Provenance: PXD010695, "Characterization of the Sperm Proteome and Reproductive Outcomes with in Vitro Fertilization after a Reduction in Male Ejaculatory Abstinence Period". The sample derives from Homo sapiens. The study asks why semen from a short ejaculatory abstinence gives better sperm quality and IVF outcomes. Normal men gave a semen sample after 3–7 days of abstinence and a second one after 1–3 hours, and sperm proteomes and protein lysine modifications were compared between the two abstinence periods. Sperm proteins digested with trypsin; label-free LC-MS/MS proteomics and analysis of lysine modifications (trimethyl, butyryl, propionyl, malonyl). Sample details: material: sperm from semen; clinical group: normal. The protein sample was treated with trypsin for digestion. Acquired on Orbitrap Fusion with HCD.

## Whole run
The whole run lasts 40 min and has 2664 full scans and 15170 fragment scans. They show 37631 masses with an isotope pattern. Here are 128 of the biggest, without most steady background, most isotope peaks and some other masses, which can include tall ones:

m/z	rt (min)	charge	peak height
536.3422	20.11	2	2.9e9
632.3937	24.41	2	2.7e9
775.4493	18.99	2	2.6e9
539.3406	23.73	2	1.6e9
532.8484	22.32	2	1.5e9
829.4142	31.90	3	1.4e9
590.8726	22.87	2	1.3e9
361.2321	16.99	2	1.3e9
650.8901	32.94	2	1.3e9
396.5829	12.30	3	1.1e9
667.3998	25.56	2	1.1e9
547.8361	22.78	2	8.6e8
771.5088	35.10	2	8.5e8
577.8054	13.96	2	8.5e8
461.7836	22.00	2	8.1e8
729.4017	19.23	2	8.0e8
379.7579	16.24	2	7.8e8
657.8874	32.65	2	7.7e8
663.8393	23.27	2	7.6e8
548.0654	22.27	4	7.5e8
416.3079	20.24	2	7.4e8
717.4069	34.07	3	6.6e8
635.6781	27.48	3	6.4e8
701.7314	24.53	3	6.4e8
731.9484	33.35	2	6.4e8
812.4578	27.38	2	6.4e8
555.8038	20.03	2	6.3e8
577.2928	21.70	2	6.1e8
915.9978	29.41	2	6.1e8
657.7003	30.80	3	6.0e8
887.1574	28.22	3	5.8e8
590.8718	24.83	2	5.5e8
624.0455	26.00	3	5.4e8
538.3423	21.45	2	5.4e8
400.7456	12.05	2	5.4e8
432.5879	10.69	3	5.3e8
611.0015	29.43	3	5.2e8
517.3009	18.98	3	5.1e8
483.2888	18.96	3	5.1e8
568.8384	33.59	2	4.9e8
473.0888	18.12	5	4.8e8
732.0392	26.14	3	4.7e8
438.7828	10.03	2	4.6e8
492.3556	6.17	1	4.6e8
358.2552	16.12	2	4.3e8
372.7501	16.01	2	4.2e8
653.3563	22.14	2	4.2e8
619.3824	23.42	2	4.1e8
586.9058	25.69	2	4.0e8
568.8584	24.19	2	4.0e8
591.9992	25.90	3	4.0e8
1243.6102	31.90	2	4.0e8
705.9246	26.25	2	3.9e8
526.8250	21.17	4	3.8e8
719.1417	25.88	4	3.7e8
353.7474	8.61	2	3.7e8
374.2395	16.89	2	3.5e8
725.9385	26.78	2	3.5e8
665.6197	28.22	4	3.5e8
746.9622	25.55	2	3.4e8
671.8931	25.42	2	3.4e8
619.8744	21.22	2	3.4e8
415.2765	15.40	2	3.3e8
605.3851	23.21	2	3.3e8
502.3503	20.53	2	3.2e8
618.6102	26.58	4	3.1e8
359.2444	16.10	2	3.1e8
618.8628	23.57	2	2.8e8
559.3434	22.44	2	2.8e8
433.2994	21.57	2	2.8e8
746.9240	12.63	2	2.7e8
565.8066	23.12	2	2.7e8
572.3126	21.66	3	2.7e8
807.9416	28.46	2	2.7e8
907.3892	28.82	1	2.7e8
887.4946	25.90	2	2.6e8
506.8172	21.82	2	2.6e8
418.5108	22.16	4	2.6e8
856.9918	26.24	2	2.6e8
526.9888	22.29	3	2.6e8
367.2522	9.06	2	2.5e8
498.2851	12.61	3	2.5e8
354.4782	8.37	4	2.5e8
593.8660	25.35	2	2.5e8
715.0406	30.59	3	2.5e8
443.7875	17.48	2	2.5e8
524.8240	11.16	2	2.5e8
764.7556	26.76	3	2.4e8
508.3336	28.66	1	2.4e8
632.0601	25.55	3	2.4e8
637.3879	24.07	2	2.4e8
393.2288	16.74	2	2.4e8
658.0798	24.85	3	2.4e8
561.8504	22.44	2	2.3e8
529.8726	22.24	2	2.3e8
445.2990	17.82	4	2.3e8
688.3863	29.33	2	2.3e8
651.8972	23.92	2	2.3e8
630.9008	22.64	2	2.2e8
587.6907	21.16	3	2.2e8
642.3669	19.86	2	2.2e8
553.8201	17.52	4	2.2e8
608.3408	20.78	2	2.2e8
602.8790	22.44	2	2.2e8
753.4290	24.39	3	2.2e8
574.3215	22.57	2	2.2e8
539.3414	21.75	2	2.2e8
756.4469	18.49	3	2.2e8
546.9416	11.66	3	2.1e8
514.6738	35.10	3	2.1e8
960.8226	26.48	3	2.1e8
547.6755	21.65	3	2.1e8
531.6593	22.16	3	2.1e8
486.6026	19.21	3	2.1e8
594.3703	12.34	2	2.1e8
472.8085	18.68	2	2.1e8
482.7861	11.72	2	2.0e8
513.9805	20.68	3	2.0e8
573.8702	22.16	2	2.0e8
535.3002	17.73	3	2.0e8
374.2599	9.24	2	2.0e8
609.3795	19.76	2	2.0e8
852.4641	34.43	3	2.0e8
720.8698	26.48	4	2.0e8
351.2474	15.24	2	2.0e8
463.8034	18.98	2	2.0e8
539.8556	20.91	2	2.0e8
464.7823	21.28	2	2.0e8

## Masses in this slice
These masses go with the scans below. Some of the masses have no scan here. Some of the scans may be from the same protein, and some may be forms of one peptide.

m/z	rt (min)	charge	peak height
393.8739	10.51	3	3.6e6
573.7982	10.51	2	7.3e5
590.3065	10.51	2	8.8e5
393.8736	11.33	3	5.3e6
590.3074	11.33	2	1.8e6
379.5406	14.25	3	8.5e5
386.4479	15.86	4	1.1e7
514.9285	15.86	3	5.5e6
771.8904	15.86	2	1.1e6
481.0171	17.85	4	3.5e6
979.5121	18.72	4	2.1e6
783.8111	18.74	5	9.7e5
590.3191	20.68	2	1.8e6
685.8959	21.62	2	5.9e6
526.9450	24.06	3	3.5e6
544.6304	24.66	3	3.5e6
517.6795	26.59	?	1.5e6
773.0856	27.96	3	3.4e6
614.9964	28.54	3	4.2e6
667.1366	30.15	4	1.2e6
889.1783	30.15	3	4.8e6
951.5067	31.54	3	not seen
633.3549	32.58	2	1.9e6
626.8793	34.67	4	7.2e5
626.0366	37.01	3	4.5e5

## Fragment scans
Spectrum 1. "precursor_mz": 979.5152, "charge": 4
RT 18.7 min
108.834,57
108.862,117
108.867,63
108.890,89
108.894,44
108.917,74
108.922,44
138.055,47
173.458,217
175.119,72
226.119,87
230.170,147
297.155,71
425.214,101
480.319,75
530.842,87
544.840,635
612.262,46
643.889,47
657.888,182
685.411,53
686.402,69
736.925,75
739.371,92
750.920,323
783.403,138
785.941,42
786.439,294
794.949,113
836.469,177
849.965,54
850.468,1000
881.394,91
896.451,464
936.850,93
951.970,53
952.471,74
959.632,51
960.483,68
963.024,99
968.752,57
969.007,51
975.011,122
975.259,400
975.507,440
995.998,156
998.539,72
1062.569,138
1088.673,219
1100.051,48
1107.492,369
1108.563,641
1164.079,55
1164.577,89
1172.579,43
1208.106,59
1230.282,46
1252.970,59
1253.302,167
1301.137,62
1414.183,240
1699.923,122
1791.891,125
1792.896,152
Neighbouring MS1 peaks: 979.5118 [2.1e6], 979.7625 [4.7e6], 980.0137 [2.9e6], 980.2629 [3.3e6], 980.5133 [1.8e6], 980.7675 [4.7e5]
Possible sequences:
  (+229.16)-SATK(+229.16)LEPEGEAQPQAQPETK(+229.16)PEGTAMQMSR (fairly confident, 90%)
Assigned peaks: 175.119 [y1] | 881.394 [y8] | 1107.492 [y10] | 783.403 [y12 2+] | 1791.891 [y14] | 896.451 [y14 2+] | 960.483 [y15 2+] | 995.998 [y16 2+] | 1108.563 [y18 2+] | 739.371 [y18 3+] | 1172.579 [y19 2+] | 1208.106 [y20 2+] | 1301.137 [y22 2+] | 1414.183 [y24 2+] | 959.632 [b5] | 480.319 [b5 2+] | 1088.673 [b6] | 544.840 [b6 2+] | 657.888 [b8 2+] | 686.402 [b9 2+] | 750.920 [b10 2+] | 786.439 [b11 2+] | 1699.923 [b12] | 850.468 [b12 2+] | 963.024 [b14 2+] | 998.539 [b15 2+] | 1062.569 [b16 2+] | 936.850 [b20 3+] | 951.970 [y15-NH3 2+] | 1100.051 [y18-NH3 2+] | 1164.079 [y19-NH3 2+] | 975.011 [prec-H2O 4+] | 975.259 [prec-NH3 4+] | 226.119 [int. QP] | 297.155 [int. AQP] | 425.214 [int. AQPQ] | 612.262 [int. PEGEAQ] | 685.411 [int. PETK(+229.16)] | 230.170 [cleaved tag] | 952.471 [y15-NH3 2+ isotope] | 975.507 [prec-NH3 4+ isotope] | 1164.577 [y19-NH3 2+ isotope] | 1792.896 [y14 isotope]

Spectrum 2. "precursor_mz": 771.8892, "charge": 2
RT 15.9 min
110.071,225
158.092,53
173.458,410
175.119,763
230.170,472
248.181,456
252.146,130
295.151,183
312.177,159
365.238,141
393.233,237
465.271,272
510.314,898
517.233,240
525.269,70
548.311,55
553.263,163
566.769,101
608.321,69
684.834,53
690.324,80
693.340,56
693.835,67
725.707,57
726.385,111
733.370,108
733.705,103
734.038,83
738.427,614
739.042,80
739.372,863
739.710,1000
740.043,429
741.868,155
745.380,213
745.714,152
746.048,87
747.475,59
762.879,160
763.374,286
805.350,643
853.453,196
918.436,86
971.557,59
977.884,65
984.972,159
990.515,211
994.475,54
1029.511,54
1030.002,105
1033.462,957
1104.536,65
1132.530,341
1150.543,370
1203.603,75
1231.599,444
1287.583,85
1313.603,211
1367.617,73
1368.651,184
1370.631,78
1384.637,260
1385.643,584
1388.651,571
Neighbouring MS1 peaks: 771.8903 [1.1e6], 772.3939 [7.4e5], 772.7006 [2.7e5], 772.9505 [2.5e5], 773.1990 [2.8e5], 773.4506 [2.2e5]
Possible sequences:
  (+229.16)-YC(+57.02)HDLDVVHR (confident, 99%)
Assigned peaks: 175.119 [y1] | 312.177 [y2] | 510.314 [y4] | 738.427 [y6] | 853.453 [y7] | 990.515 [y8] | 1150.543 [y9] | 393.233 [b1] | 553.263 [b2] | 690.324 [b3] | 805.350 [b4] | 918.436 [b5] | 1033.462 [b6] | 517.233 [b6 2+] | 1132.530 [b7] | 566.769 [b7 2+] | 1231.599 [b8] | 1368.651 [b9] | 684.834 [b9 2+] | 158.092 [y1-NH3] | 295.151 [y2-NH3] | 608.321 [y5-NH3] | 365.238 [a1] | 525.269 [a2] | 1104.536 [a7] | 1203.603 [a8] | 762.879 [prec-H2O 2+] | 763.374 [prec-NH3 2+] | 110.071 [imm(H)] | 230.170 [cleaved tag]

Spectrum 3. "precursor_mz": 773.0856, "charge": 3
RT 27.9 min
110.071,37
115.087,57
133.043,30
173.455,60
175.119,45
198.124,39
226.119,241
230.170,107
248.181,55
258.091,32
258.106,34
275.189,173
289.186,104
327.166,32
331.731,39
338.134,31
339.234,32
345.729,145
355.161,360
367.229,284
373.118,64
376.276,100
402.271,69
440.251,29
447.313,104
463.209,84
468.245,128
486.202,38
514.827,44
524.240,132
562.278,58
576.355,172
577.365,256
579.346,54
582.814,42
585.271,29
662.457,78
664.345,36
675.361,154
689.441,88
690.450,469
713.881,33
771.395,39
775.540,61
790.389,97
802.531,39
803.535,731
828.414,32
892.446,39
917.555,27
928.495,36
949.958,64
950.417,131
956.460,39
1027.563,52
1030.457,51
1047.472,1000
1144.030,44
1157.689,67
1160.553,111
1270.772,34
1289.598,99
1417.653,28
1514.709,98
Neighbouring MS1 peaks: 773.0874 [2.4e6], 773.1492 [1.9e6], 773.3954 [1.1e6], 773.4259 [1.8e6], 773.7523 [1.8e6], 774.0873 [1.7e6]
Possible sequences:
  (+229.16)-HPLILPQELPC(+57.02)DLVC(+57.02)QR (confident, 99%)
Assigned peaks: 175.119 [y1] | 463.209 [y3] | 562.278 [y4] | 675.361 [y5] | 790.389 [y6] | 950.417 [y7] | 1047.472 [y8] | 524.240 [y8 2+] | 1160.553 [y9] | 1289.598 [y10] | 1417.653 [y11] | 1514.709 [y12] | 367.229 [b1] | 577.365 [b3] | 289.186 [b3 2+] | 690.450 [b4] | 345.729 [b4 2+] | 803.535 [b5] | 402.271 [b5 2+] | 514.827 [b7 2+] | 1157.689 [b8] | 579.346 [b8 2+] | 1270.772 [b9] | 339.234 [a1] | 662.457 [a4] | 775.540 [a5] | 198.124 [int. PQ-CO] | 226.119 [int. PQ] | 258.091 [int. PC(+57.02)] | 258.106 [int. QE] | 355.161 [int. PQE] | 373.118 [int. PC(+57.02)D] | 468.245 [int. LPQE] | 486.202 [int. LPC(+57.02)D] | 585.271 [int. PC(+57.02)DLV] | 110.071 [imm(H)] | 133.043 [imm(C(cam))] | 230.170 [cleaved tag]

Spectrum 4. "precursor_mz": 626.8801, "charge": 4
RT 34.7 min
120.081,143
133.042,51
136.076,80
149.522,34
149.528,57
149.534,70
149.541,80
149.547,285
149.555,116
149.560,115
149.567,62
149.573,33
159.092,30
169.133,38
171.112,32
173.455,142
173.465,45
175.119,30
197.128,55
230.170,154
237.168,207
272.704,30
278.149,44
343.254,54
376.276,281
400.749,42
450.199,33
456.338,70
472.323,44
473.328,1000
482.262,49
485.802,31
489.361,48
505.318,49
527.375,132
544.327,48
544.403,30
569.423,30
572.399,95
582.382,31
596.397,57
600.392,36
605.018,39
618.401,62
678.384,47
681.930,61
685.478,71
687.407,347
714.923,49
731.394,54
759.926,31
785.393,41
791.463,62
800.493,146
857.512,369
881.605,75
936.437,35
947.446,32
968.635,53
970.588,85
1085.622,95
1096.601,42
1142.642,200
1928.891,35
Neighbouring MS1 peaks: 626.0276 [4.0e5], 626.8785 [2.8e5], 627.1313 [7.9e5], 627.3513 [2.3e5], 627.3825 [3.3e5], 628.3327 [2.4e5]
Possible sequences:
  (+229.16)-LLAC(+57.02)IGIDGPPTVSPVLVPK(+229.16) (confident, 99%)
Assigned peaks: 376.276 [y1] | 473.328 [y2] | 237.168 [y2 2+] | 572.399 [y3] | 685.478 [y4] | 881.605 [y6] | 968.635 [y7] | 681.930 [y11 2+] | 343.254 [b1] | 456.338 [b2] | 527.375 [b3] | 687.407 [b4] | 800.493 [b5] | 857.512 [b6] | 970.588 [b7] | 1085.622 [b8] | 1142.642 [b9] | 169.133 [int. PV-CO] | 171.112 [int. IG] | 197.128 [int. PV] | 482.262 [int. PPTVS] | 133.042 [imm(C(cam))] | 230.170 [cleaved tag]

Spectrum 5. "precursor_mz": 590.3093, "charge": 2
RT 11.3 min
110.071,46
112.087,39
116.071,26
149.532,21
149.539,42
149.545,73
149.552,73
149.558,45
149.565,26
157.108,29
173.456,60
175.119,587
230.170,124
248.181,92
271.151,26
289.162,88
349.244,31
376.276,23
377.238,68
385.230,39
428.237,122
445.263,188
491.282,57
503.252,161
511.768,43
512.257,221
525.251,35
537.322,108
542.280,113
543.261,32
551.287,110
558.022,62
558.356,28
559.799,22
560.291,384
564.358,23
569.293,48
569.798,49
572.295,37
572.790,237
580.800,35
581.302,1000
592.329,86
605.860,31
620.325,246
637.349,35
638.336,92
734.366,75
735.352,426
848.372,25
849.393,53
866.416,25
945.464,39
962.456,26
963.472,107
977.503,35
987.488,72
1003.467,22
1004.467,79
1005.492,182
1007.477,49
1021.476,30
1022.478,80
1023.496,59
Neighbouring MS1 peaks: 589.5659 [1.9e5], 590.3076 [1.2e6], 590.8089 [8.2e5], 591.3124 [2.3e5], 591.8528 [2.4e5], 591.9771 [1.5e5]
Possible sequences:
  (+229.16)-FNEN(+0.98)NRR (confident, 99%)
Assigned peaks: 175.119 [y1] | 445.263 [y3] | 560.291 [y4] | 377.238 [b1] | 491.282 [b2] | 620.325 [b3] | 735.352 [b4] | 849.393 [b5] | 1005.492 [b6] | 503.252 [b6 2+] | 157.108 [y1-H2O] | 428.237 [y3-NH3] | 542.280 [y4-H2O] | 543.261 [y4-NH3] | 987.488 [b6-H2O] | 349.244 [a1] | 592.329 [a3] | 977.503 [a6] | 581.302 [prec-H2O 2+] | 271.151 [int. NR] | 112.087 [imm(R-NH3)] | 230.170 [cleaved tag]

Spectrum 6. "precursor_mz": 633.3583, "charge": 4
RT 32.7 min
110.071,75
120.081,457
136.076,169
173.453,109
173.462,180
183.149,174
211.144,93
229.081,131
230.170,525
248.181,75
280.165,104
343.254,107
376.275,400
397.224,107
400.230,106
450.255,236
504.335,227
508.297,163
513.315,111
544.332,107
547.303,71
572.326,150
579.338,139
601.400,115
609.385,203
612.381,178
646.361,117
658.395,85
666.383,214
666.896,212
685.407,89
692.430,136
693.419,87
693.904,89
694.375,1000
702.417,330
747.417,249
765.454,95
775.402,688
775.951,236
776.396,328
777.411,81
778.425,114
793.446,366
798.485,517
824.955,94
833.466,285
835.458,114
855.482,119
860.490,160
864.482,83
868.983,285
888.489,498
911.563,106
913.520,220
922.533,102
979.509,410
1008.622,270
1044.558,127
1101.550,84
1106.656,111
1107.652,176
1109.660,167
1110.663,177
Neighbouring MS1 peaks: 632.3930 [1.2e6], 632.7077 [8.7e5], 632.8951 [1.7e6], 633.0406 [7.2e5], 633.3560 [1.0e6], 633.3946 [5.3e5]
Possible sequences:
  (+229.16)-YGPFVADFADK(+229.16)LNEQK(+229.16) at M+1 (confident, 99%)
Assigned peaks: 376.275 [y1] | 504.335 [y2] | 747.417 [y4] | 609.385 [y6 2+] | 666.896 [y7 2+] | 702.417 [y8 2+] | 775.951 [y9 2+] | 833.466 [y10 2+] | 868.983 [y11 2+] | 450.255 [b2] | 547.303 [b3] | 694.375 [b4] | 793.446 [b5] | 864.482 [b6] | 979.509 [b7] | 835.458 [b11 2+] | 693.904 [y8-NH3 2+] | 824.955 [y10-NH3 2+] | 666.383 [a4] | 765.454 [a5] | 544.332 [int. ADK(+229.16)] | 120.081 [imm(F)] | 136.076 [imm(Y)] | 230.170 [cleaved tag]

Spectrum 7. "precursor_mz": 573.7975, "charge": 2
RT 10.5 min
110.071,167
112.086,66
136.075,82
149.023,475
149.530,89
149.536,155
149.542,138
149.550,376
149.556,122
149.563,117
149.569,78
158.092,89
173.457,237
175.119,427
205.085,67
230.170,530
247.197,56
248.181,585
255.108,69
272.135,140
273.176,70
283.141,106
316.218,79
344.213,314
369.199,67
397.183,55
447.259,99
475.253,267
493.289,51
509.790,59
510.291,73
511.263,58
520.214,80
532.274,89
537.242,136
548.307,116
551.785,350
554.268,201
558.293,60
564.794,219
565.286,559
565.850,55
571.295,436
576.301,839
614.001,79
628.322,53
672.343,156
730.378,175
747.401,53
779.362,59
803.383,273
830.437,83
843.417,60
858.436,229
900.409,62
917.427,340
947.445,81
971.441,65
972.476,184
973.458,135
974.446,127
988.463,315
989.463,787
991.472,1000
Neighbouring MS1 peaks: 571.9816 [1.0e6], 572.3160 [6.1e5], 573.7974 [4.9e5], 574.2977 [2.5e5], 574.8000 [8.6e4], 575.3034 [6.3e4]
Possible sequences:
  (+229.16)-NMTPGQNR (confident, 99%)
Assigned peaks: 175.119 [y1] | 571.295 [y5] | 672.343 [y6] | 803.383 [y7] | 344.213 [b1] | 475.253 [b2] | 576.301 [b3] | 730.378 [b5] | 858.436 [b6] | 972.476 [b7] | 158.092 [y1-NH3] | 272.135 [y2-NH3] | 554.268 [y5-NH3] | 558.293 [b3-H2O] | 316.218 [a1] | 447.259 [a2] | 548.307 [a3] | 830.437 [a6] | 564.794 [prec-H2O 2+] | 565.286 [prec-NH3 2+] | 283.141 [int. PGQ] | 397.183 [int. PGQN] | 112.086 [imm(R-NH3)] | 230.170 [cleaved tag]

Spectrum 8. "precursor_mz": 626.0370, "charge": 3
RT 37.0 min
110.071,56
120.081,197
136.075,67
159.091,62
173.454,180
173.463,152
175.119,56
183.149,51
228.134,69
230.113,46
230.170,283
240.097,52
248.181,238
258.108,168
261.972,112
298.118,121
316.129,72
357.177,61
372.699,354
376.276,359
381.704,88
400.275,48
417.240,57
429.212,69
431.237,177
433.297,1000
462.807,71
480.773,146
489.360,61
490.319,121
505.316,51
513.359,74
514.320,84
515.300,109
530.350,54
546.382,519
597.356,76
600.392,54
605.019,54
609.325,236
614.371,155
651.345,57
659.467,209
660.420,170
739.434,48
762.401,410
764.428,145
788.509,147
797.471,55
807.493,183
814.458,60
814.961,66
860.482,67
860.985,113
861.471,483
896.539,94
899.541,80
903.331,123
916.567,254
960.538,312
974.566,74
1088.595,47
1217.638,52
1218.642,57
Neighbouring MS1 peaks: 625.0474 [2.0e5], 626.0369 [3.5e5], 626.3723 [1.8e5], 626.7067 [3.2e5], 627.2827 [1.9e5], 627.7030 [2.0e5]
Possible sequences:
  (+229.16)-NGLTM(+15.99)VVQELLGK(+229.16) (confident, 99%)
Assigned peaks: 376.276 [y1] | 433.297 [y2] | 546.382 [y3] | 659.467 [y4] | 788.509 [y5] | 916.567 [y6] | 514.320 [b3] | 762.401 [b5] | 861.471 [b6] | 960.538 [b7] | 1088.595 [b8] | 1217.638 [b9] | 899.541 [y6-NH3] | 597.356 [b4-H2O] | 797.471 [b6-CH4SO] | 896.539 [b7-CH4SO] | 228.134 [int. VQ] | 230.113 [int. QE-CO] | 240.097 [int. QE-H2O] | 258.108 [int. QE] | 357.177 [int. VQE] | 230.170 [cleaved tag] | 1218.642 [b9 isotope]

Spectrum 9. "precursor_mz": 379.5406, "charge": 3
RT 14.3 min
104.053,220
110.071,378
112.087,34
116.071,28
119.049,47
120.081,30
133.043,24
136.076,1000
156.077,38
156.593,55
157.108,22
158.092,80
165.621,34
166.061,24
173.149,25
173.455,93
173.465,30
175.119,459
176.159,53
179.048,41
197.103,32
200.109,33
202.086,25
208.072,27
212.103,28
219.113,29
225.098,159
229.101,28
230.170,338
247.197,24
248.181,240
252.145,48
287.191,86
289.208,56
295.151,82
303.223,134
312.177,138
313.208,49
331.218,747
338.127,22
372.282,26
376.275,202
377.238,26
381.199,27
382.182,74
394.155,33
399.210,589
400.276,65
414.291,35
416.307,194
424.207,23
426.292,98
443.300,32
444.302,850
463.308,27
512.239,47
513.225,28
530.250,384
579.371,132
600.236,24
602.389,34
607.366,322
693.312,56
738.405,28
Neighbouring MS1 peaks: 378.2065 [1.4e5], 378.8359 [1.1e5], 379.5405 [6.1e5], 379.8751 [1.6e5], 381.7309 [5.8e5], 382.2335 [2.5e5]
Possible sequences:
  (+229.16)-TLYMSHR (confident, 99%)
Assigned peaks: 175.119 [y1] | 312.177 [y2] | 156.593 [y2 2+] | 399.210 [y3] | 200.109 [y3 2+] | 530.250 [y4] | 693.312 [y5] | 331.218 [b1] | 444.302 [b2] | 607.366 [b3] | 738.405 [b4] | 157.108 [y1-H2O] | 158.092 [y1-NH3] | 295.151 [y2-NH3] | 381.199 [y3-H2O] | 382.182 [y3-NH3] | 512.239 [y4-H2O] | 513.225 [y4-NH3] | 426.292 [b2-H2O] | 303.223 [a1] | 416.307 [a2] | 579.371 [a3] | 197.103 [int. SH-CO] | 225.098 [int. SH] | 104.053 [imm(M)] | 110.071 [imm(H)] | 112.087 [imm(R-NH3)] | 136.076 [imm(Y)] | 230.170 [cleaved tag]

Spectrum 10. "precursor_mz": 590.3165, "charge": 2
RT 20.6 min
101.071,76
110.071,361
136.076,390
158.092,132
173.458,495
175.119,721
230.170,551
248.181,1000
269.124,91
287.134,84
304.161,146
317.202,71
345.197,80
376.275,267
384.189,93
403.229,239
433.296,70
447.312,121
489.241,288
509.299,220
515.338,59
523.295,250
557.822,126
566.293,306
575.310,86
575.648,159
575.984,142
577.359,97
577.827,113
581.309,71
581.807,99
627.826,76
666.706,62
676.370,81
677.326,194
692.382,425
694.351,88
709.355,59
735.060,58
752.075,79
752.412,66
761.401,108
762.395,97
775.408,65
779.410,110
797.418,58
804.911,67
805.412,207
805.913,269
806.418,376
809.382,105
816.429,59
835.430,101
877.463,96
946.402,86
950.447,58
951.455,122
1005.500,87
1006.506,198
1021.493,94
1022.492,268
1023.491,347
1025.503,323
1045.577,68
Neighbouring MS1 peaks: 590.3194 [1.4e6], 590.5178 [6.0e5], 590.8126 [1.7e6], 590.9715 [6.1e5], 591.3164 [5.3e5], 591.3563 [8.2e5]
Possible sequences:
  (+229.16)-DFLSSPER (fairly confident, 90%)
  (+229.16)-YEAVSPER (doubtful, 5%)
More than one peptide fits the precursor and some of the fragments.
Assigned peaks, taking the likeliest candidate: 175.119 [y1] | 304.161 [y2] | 835.430 [y7] | 345.197 [b1] | 692.382 [b4] | 779.410 [b5] | 1005.500 [b7] | 158.092 [y1-NH3] | 287.134 [y2-NH3] | 384.189 [y3-NH3] | 761.401 [b5-H2O] | 317.202 [a1] | 577.359 [a3] | 581.309 [prec-H2O 2+] | 230.170 [cleaved tag] | 581.807 [prec-H2O 2+ isotope]

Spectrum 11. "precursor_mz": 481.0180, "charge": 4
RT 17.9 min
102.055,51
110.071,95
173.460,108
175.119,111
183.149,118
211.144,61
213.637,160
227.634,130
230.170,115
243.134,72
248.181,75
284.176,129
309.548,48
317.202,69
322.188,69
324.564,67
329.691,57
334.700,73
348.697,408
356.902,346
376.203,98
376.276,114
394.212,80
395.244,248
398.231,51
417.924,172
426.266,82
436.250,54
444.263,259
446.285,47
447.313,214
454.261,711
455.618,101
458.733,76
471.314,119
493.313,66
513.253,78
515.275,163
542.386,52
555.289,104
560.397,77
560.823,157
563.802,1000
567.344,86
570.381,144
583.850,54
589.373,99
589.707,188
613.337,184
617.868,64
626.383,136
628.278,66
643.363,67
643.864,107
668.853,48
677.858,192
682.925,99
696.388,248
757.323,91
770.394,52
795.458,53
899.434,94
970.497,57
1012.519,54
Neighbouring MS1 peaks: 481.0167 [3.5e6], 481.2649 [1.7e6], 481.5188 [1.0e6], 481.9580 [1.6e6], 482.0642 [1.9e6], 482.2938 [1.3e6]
Possible sequences:
  (+229.16)-SHLEVPLEENVNRR (confident, 99%)
Assigned peaks: 175.119 [y1] | 329.691 [y5 2+] | 394.212 [y6 2+] | 458.733 [y7 2+] | 515.275 [y8 2+] | 563.802 [y9 2+] | 376.203 [y9 3+] | 613.337 [y10 2+] | 677.858 [y11 2+] | 317.202 [b1] | 454.261 [b2] | 227.634 [b2 2+] | 567.344 [b3] | 284.176 [b3 2+] | 696.388 [b4] | 348.697 [b4 2+] | 795.458 [b5] | 398.231 [b5 2+] | 770.394 [y6-NH3] | 899.434 [y7-NH3] | 1012.519 [y8-NH3] | 555.289 [y9-NH3 2+] | 668.853 [y11-H2O 2+] | 436.250 [b2-H2O] | 426.266 [a2] | 183.149 [int. PL-CO] | 211.144 [int. PL] | 243.134 [int. LE] | 102.055 [imm(E)] | 110.071 [imm(H)] | 230.170 [cleaved tag]

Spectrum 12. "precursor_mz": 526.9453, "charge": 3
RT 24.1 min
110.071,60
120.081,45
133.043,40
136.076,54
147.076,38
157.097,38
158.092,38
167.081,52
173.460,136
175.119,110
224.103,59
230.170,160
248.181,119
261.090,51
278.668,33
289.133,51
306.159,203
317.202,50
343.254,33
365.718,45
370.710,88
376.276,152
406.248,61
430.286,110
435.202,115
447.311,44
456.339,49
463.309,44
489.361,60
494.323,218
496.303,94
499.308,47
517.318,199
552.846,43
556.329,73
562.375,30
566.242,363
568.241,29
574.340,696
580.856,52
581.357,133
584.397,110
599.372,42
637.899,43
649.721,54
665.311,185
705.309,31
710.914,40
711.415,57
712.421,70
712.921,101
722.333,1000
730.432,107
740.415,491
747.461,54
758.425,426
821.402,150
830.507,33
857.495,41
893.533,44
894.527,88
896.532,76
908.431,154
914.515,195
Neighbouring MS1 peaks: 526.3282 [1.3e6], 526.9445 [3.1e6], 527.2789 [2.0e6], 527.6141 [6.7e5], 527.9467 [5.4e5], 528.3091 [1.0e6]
Possible sequences:
  (+229.16)-SISGPSVGVMEMR (confident, 99%)
Assigned peaks: 175.119 [y1] | 306.159 [y2] | 435.202 [y3] | 566.242 [y4] | 665.311 [y5] | 722.333 [y6] | 821.402 [y7] | 908.431 [y8] | 317.202 [b1] | 430.286 [b2] | 517.318 [b3] | 574.340 [b4] | 758.425 [b6] | 857.495 [b7] | 914.515 [b8] | 158.092 [y1-NH3] | 289.133 [y2-NH3] | 705.309 [y6-NH3] | 499.308 [b3-H2O] | 556.329 [b4-H2O] | 740.415 [b6-H2O] | 730.432 [a6] | 157.097 [int. VG] | 261.090 [int. ME] | 230.170 [cleaved tag]

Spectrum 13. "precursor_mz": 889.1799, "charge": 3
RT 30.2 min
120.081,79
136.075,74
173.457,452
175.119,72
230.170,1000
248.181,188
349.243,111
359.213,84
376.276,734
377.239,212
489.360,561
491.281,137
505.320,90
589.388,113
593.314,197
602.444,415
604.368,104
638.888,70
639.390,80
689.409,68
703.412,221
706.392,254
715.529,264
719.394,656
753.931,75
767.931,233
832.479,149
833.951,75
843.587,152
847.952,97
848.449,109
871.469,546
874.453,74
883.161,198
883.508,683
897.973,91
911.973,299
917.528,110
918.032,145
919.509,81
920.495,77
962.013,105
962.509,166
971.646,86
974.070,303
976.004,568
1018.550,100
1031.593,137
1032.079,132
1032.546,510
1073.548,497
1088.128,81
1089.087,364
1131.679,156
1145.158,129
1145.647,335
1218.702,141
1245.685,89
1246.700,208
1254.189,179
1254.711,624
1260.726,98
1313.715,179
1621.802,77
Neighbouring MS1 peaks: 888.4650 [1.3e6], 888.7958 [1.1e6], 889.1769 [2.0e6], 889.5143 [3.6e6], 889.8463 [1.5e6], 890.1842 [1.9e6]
Possible sequences:
  (+229.16)-FNLDISK(+229.16)EEC(+57.02)QQLIIK(+229.16) (confident, 99%)
Assigned peaks: 376.276 [y1] | 489.360 [y2] | 602.444 [y3] | 715.529 [y4] | 843.587 [y5] | 971.646 [y6] | 1131.679 [y7] | 1260.726 [y8] | 917.528 [y11 2+] | 974.070 [y12 2+] | 1031.593 [y13 2+] | 1088.128 [y14 2+] | 1145.158 [y15 2+] | 377.239 [b1] | 491.281 [b2] | 604.368 [b3] | 719.394 [b4] | 832.479 [b5] | 919.509 [b6] | 638.888 [b7 2+] | 703.412 [b8 2+] | 767.931 [b9 2+] | 847.952 [b10 2+] | 911.973 [b11 2+] | 976.004 [b12 2+] | 1032.546 [b13 2+] | 1089.087 [b14 2+] | 349.243 [a1] | 883.508 [prec-NH3 3+] | 120.081 [imm(F)] | 230.170 [cleaved tag] | 639.390 [b7 2+ isotope] | 848.449 [b10 2+ isotope] | 918.032 [y11 2+ isotope]

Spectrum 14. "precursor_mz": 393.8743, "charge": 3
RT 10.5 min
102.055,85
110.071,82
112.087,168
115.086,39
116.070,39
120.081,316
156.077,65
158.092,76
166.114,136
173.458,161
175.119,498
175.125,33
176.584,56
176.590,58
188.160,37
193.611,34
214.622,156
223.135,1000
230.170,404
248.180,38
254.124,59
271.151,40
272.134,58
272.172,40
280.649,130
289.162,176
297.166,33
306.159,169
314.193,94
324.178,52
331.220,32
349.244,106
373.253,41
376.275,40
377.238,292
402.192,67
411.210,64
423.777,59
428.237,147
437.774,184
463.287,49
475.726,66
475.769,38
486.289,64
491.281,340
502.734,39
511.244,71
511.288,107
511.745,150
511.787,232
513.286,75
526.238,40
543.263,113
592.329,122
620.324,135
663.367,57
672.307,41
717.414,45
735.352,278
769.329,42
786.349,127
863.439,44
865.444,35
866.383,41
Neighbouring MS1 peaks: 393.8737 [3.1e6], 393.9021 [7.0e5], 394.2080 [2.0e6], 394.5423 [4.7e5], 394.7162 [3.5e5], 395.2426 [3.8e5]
Same neutral mass as scan 5, at another charge. Shared peaks include scan 5's b1, b2, b3, b4 and y1.
Possible sequences:
  (+229.16)-FNEN(+0.98)NRR (confident, 98%)
Assigned peaks: 175.119 [y1] | 331.220 [y2] | 166.114 [y2 2+] | 223.135 [y3 2+] | 280.649 [y4 2+] | 402.192 [y6 2+] | 377.238 [b1] | 491.281 [b2] | 620.324 [b3] | 735.352 [b4] | 158.092 [y1-NH3] | 314.193 [y2-NH3] | 428.237 [y3-NH3] | 214.622 [y3-NH3 2+] | 543.263 [y4-NH3] | 272.134 [y4-NH3 2+] | 672.307 [y5-NH3] | 786.349 [y6-NH3] | 349.244 [a1] | 463.287 [a2] | 592.329 [a3] | 271.151 [int. NR] | 102.055 [imm(E)] | 112.087 [imm(R-NH3)] | 120.081 [imm(F)] | 230.170 [cleaved tag]

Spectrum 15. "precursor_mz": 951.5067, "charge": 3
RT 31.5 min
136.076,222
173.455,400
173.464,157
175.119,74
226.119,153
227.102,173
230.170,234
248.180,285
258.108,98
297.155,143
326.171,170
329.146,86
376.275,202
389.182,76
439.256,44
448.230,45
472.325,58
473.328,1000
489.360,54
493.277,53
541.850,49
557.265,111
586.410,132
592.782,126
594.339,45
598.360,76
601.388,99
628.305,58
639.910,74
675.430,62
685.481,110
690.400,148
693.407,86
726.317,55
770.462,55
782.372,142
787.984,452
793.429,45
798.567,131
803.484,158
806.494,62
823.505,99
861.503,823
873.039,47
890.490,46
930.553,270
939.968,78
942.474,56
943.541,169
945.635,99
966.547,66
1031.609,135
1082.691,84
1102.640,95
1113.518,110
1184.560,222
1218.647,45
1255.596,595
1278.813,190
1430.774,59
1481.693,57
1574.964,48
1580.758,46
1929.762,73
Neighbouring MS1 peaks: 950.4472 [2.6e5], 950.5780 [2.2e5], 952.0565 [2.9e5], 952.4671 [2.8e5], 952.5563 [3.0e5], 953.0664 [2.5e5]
Possible sequences:
  (+229.16)-TFC(+57.02)GSPAYAAPEVLQGIPYQPK(+229.16) (confident, 99%)
Assigned peaks: 376.275 [y1] | 473.328 [y2] | 601.388 [y3] | 861.503 [y5] | 1031.609 [y7] | 782.372 [b5] | 1113.518 [b8] | 1184.560 [b9] | 1255.596 [b10] | 1481.693 [b12] | 1580.758 [b13] | 326.171 [int. PEV] | 389.182 [int. PYQ] | 439.256 [int. PEVL] | 136.076 [imm(Y)] | 230.170 [cleaved tag]

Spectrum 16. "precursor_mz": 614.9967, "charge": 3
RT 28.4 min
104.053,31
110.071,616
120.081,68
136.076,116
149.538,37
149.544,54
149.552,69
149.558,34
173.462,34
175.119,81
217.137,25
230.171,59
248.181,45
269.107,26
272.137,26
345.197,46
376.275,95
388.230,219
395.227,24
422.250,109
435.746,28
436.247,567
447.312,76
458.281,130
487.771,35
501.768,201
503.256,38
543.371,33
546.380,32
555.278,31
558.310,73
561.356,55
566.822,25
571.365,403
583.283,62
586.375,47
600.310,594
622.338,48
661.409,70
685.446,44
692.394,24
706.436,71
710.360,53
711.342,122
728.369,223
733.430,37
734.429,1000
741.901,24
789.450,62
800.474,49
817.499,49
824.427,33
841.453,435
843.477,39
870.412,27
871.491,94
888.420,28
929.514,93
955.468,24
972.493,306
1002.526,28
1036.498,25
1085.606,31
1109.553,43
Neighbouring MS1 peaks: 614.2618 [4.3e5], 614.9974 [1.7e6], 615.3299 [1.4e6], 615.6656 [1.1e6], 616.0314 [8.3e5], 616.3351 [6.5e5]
Possible sequences:
  (+229.16)-DLIYHMLQPDVNR (confident, 99%)
Assigned peaks: 175.119 [y1] | 388.230 [y3] | 503.256 [y4] | 600.310 [y5] | 728.369 [y6] | 841.453 [y7] | 972.493 [y8] | 1109.553 [y9] | 555.278 [y9 2+] | 345.197 [b1] | 458.281 [b2] | 571.365 [b3] | 734.429 [b4] | 871.491 [b5] | 436.247 [b5 2+] | 1002.526 [b6] | 501.768 [b6 2+] | 558.310 [b7 2+] | 622.338 [b8 2+] | 272.137 [y2-NH3] | 583.283 [y5-NH3] | 710.360 [y6-H2O] | 711.342 [y6-NH3] | 824.427 [y7-NH3] | 955.468 [y8-NH3] | 543.371 [a3] | 706.436 [a4] | 269.107 [int. HM] | 104.053 [imm(M)] | 110.071 [imm(H)] | 136.076 [imm(Y)] | 230.171 [cleaved tag]

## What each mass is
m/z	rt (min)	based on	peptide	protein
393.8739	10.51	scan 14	(+229.16)-FNEN(+0.98)NRR	LGALS3
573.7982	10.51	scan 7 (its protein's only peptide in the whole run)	(+229.16)-NMTPGQNR	NUP153 (rests on one peptide)
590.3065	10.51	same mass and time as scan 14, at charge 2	(+229.16)-FNEN(+0.98)NRR	LGALS3
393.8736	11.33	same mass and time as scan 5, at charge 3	(+229.16)-FNEN(+0.98)NRR	LGALS3
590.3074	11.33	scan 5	(+229.16)-FNEN(+0.98)NRR	LGALS3
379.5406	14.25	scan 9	(+229.16)-TLYMSHR	ESYT1
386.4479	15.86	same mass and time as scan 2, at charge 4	(+229.16)-YC(+57.02)HDLDVVHR	TSSK1B
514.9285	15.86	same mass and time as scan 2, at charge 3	(+229.16)-YC(+57.02)HDLDVVHR	TSSK1B
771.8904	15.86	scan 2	(+229.16)-YC(+57.02)HDLDVVHR	TSSK1B
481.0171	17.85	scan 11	(+229.16)-SHLEVPLEENVNRR	CCDC124
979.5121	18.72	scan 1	(+229.16)-SATK(+229.16)LEPEGEAQPQAQPETK(+229.16)PEGTAMQMSR	TSSK1B
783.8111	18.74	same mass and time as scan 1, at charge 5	(+229.16)-SATK(+229.16)LEPEGEAQPQAQPETK(+229.16)PEGTAMQMSR	TSSK1B
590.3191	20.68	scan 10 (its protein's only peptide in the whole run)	(+229.16)-DFLSSPER	FAM83F (rests on one peptide)
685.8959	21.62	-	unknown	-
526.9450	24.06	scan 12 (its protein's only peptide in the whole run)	(+229.16)-SISGPSVGVMEMR	NUP35 (rests on one peptide)
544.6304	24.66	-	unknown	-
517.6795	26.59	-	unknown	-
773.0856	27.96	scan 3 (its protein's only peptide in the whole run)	(+229.16)-HPLILPQELPC(+57.02)DLVC(+57.02)QR	NUDT18 (rests on one peptide)
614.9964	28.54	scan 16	(+229.16)-DLIYHMLQPDVNR	TSSK1B
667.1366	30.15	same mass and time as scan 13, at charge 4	(+229.16)-FNLDISK(+229.16)EEC(+57.02)QQLIIK(+229.16)	EFCAB6
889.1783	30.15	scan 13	(+229.16)-FNLDISK(+229.16)EEC(+57.02)QQLIIK(+229.16)	EFCAB6
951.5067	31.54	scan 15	(+229.16)-TFC(+57.02)GSPAYAAPEVLQGIPYQPK(+229.16)	TSSK1B
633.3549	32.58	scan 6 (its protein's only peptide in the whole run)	(+229.16)-YGPFVADFADK(+229.16)LNEQK(+229.16) at M+1	ATP5PB (rests on one peptide)
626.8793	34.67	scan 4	(+229.16)-LLAC(+57.02)IGIDGPPTVSPVLVPK(+229.16)	EFCAB6
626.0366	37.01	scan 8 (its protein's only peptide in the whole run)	(+229.16)-NGLTM(+15.99)VVQELLGK(+229.16)	ANKRD28 (rests on one peptide)

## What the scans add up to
- Scans 1, 2, 15 and 16: 4 peptides of Testis-specific serine/threonine-protein kinase 1 (TSSK1B, Q9BXA7). These scans cover residues 126-135, 174-195, 247-259 and 308-337 of its 367 residues.
- Scans 4 and 13: 2 peptides of EF-hand calcium-binding domain-containing protein 6 (EFCAB6, Q5THR3). These scans cover residues 565-584 and 1355-1370 of its 1501 residues.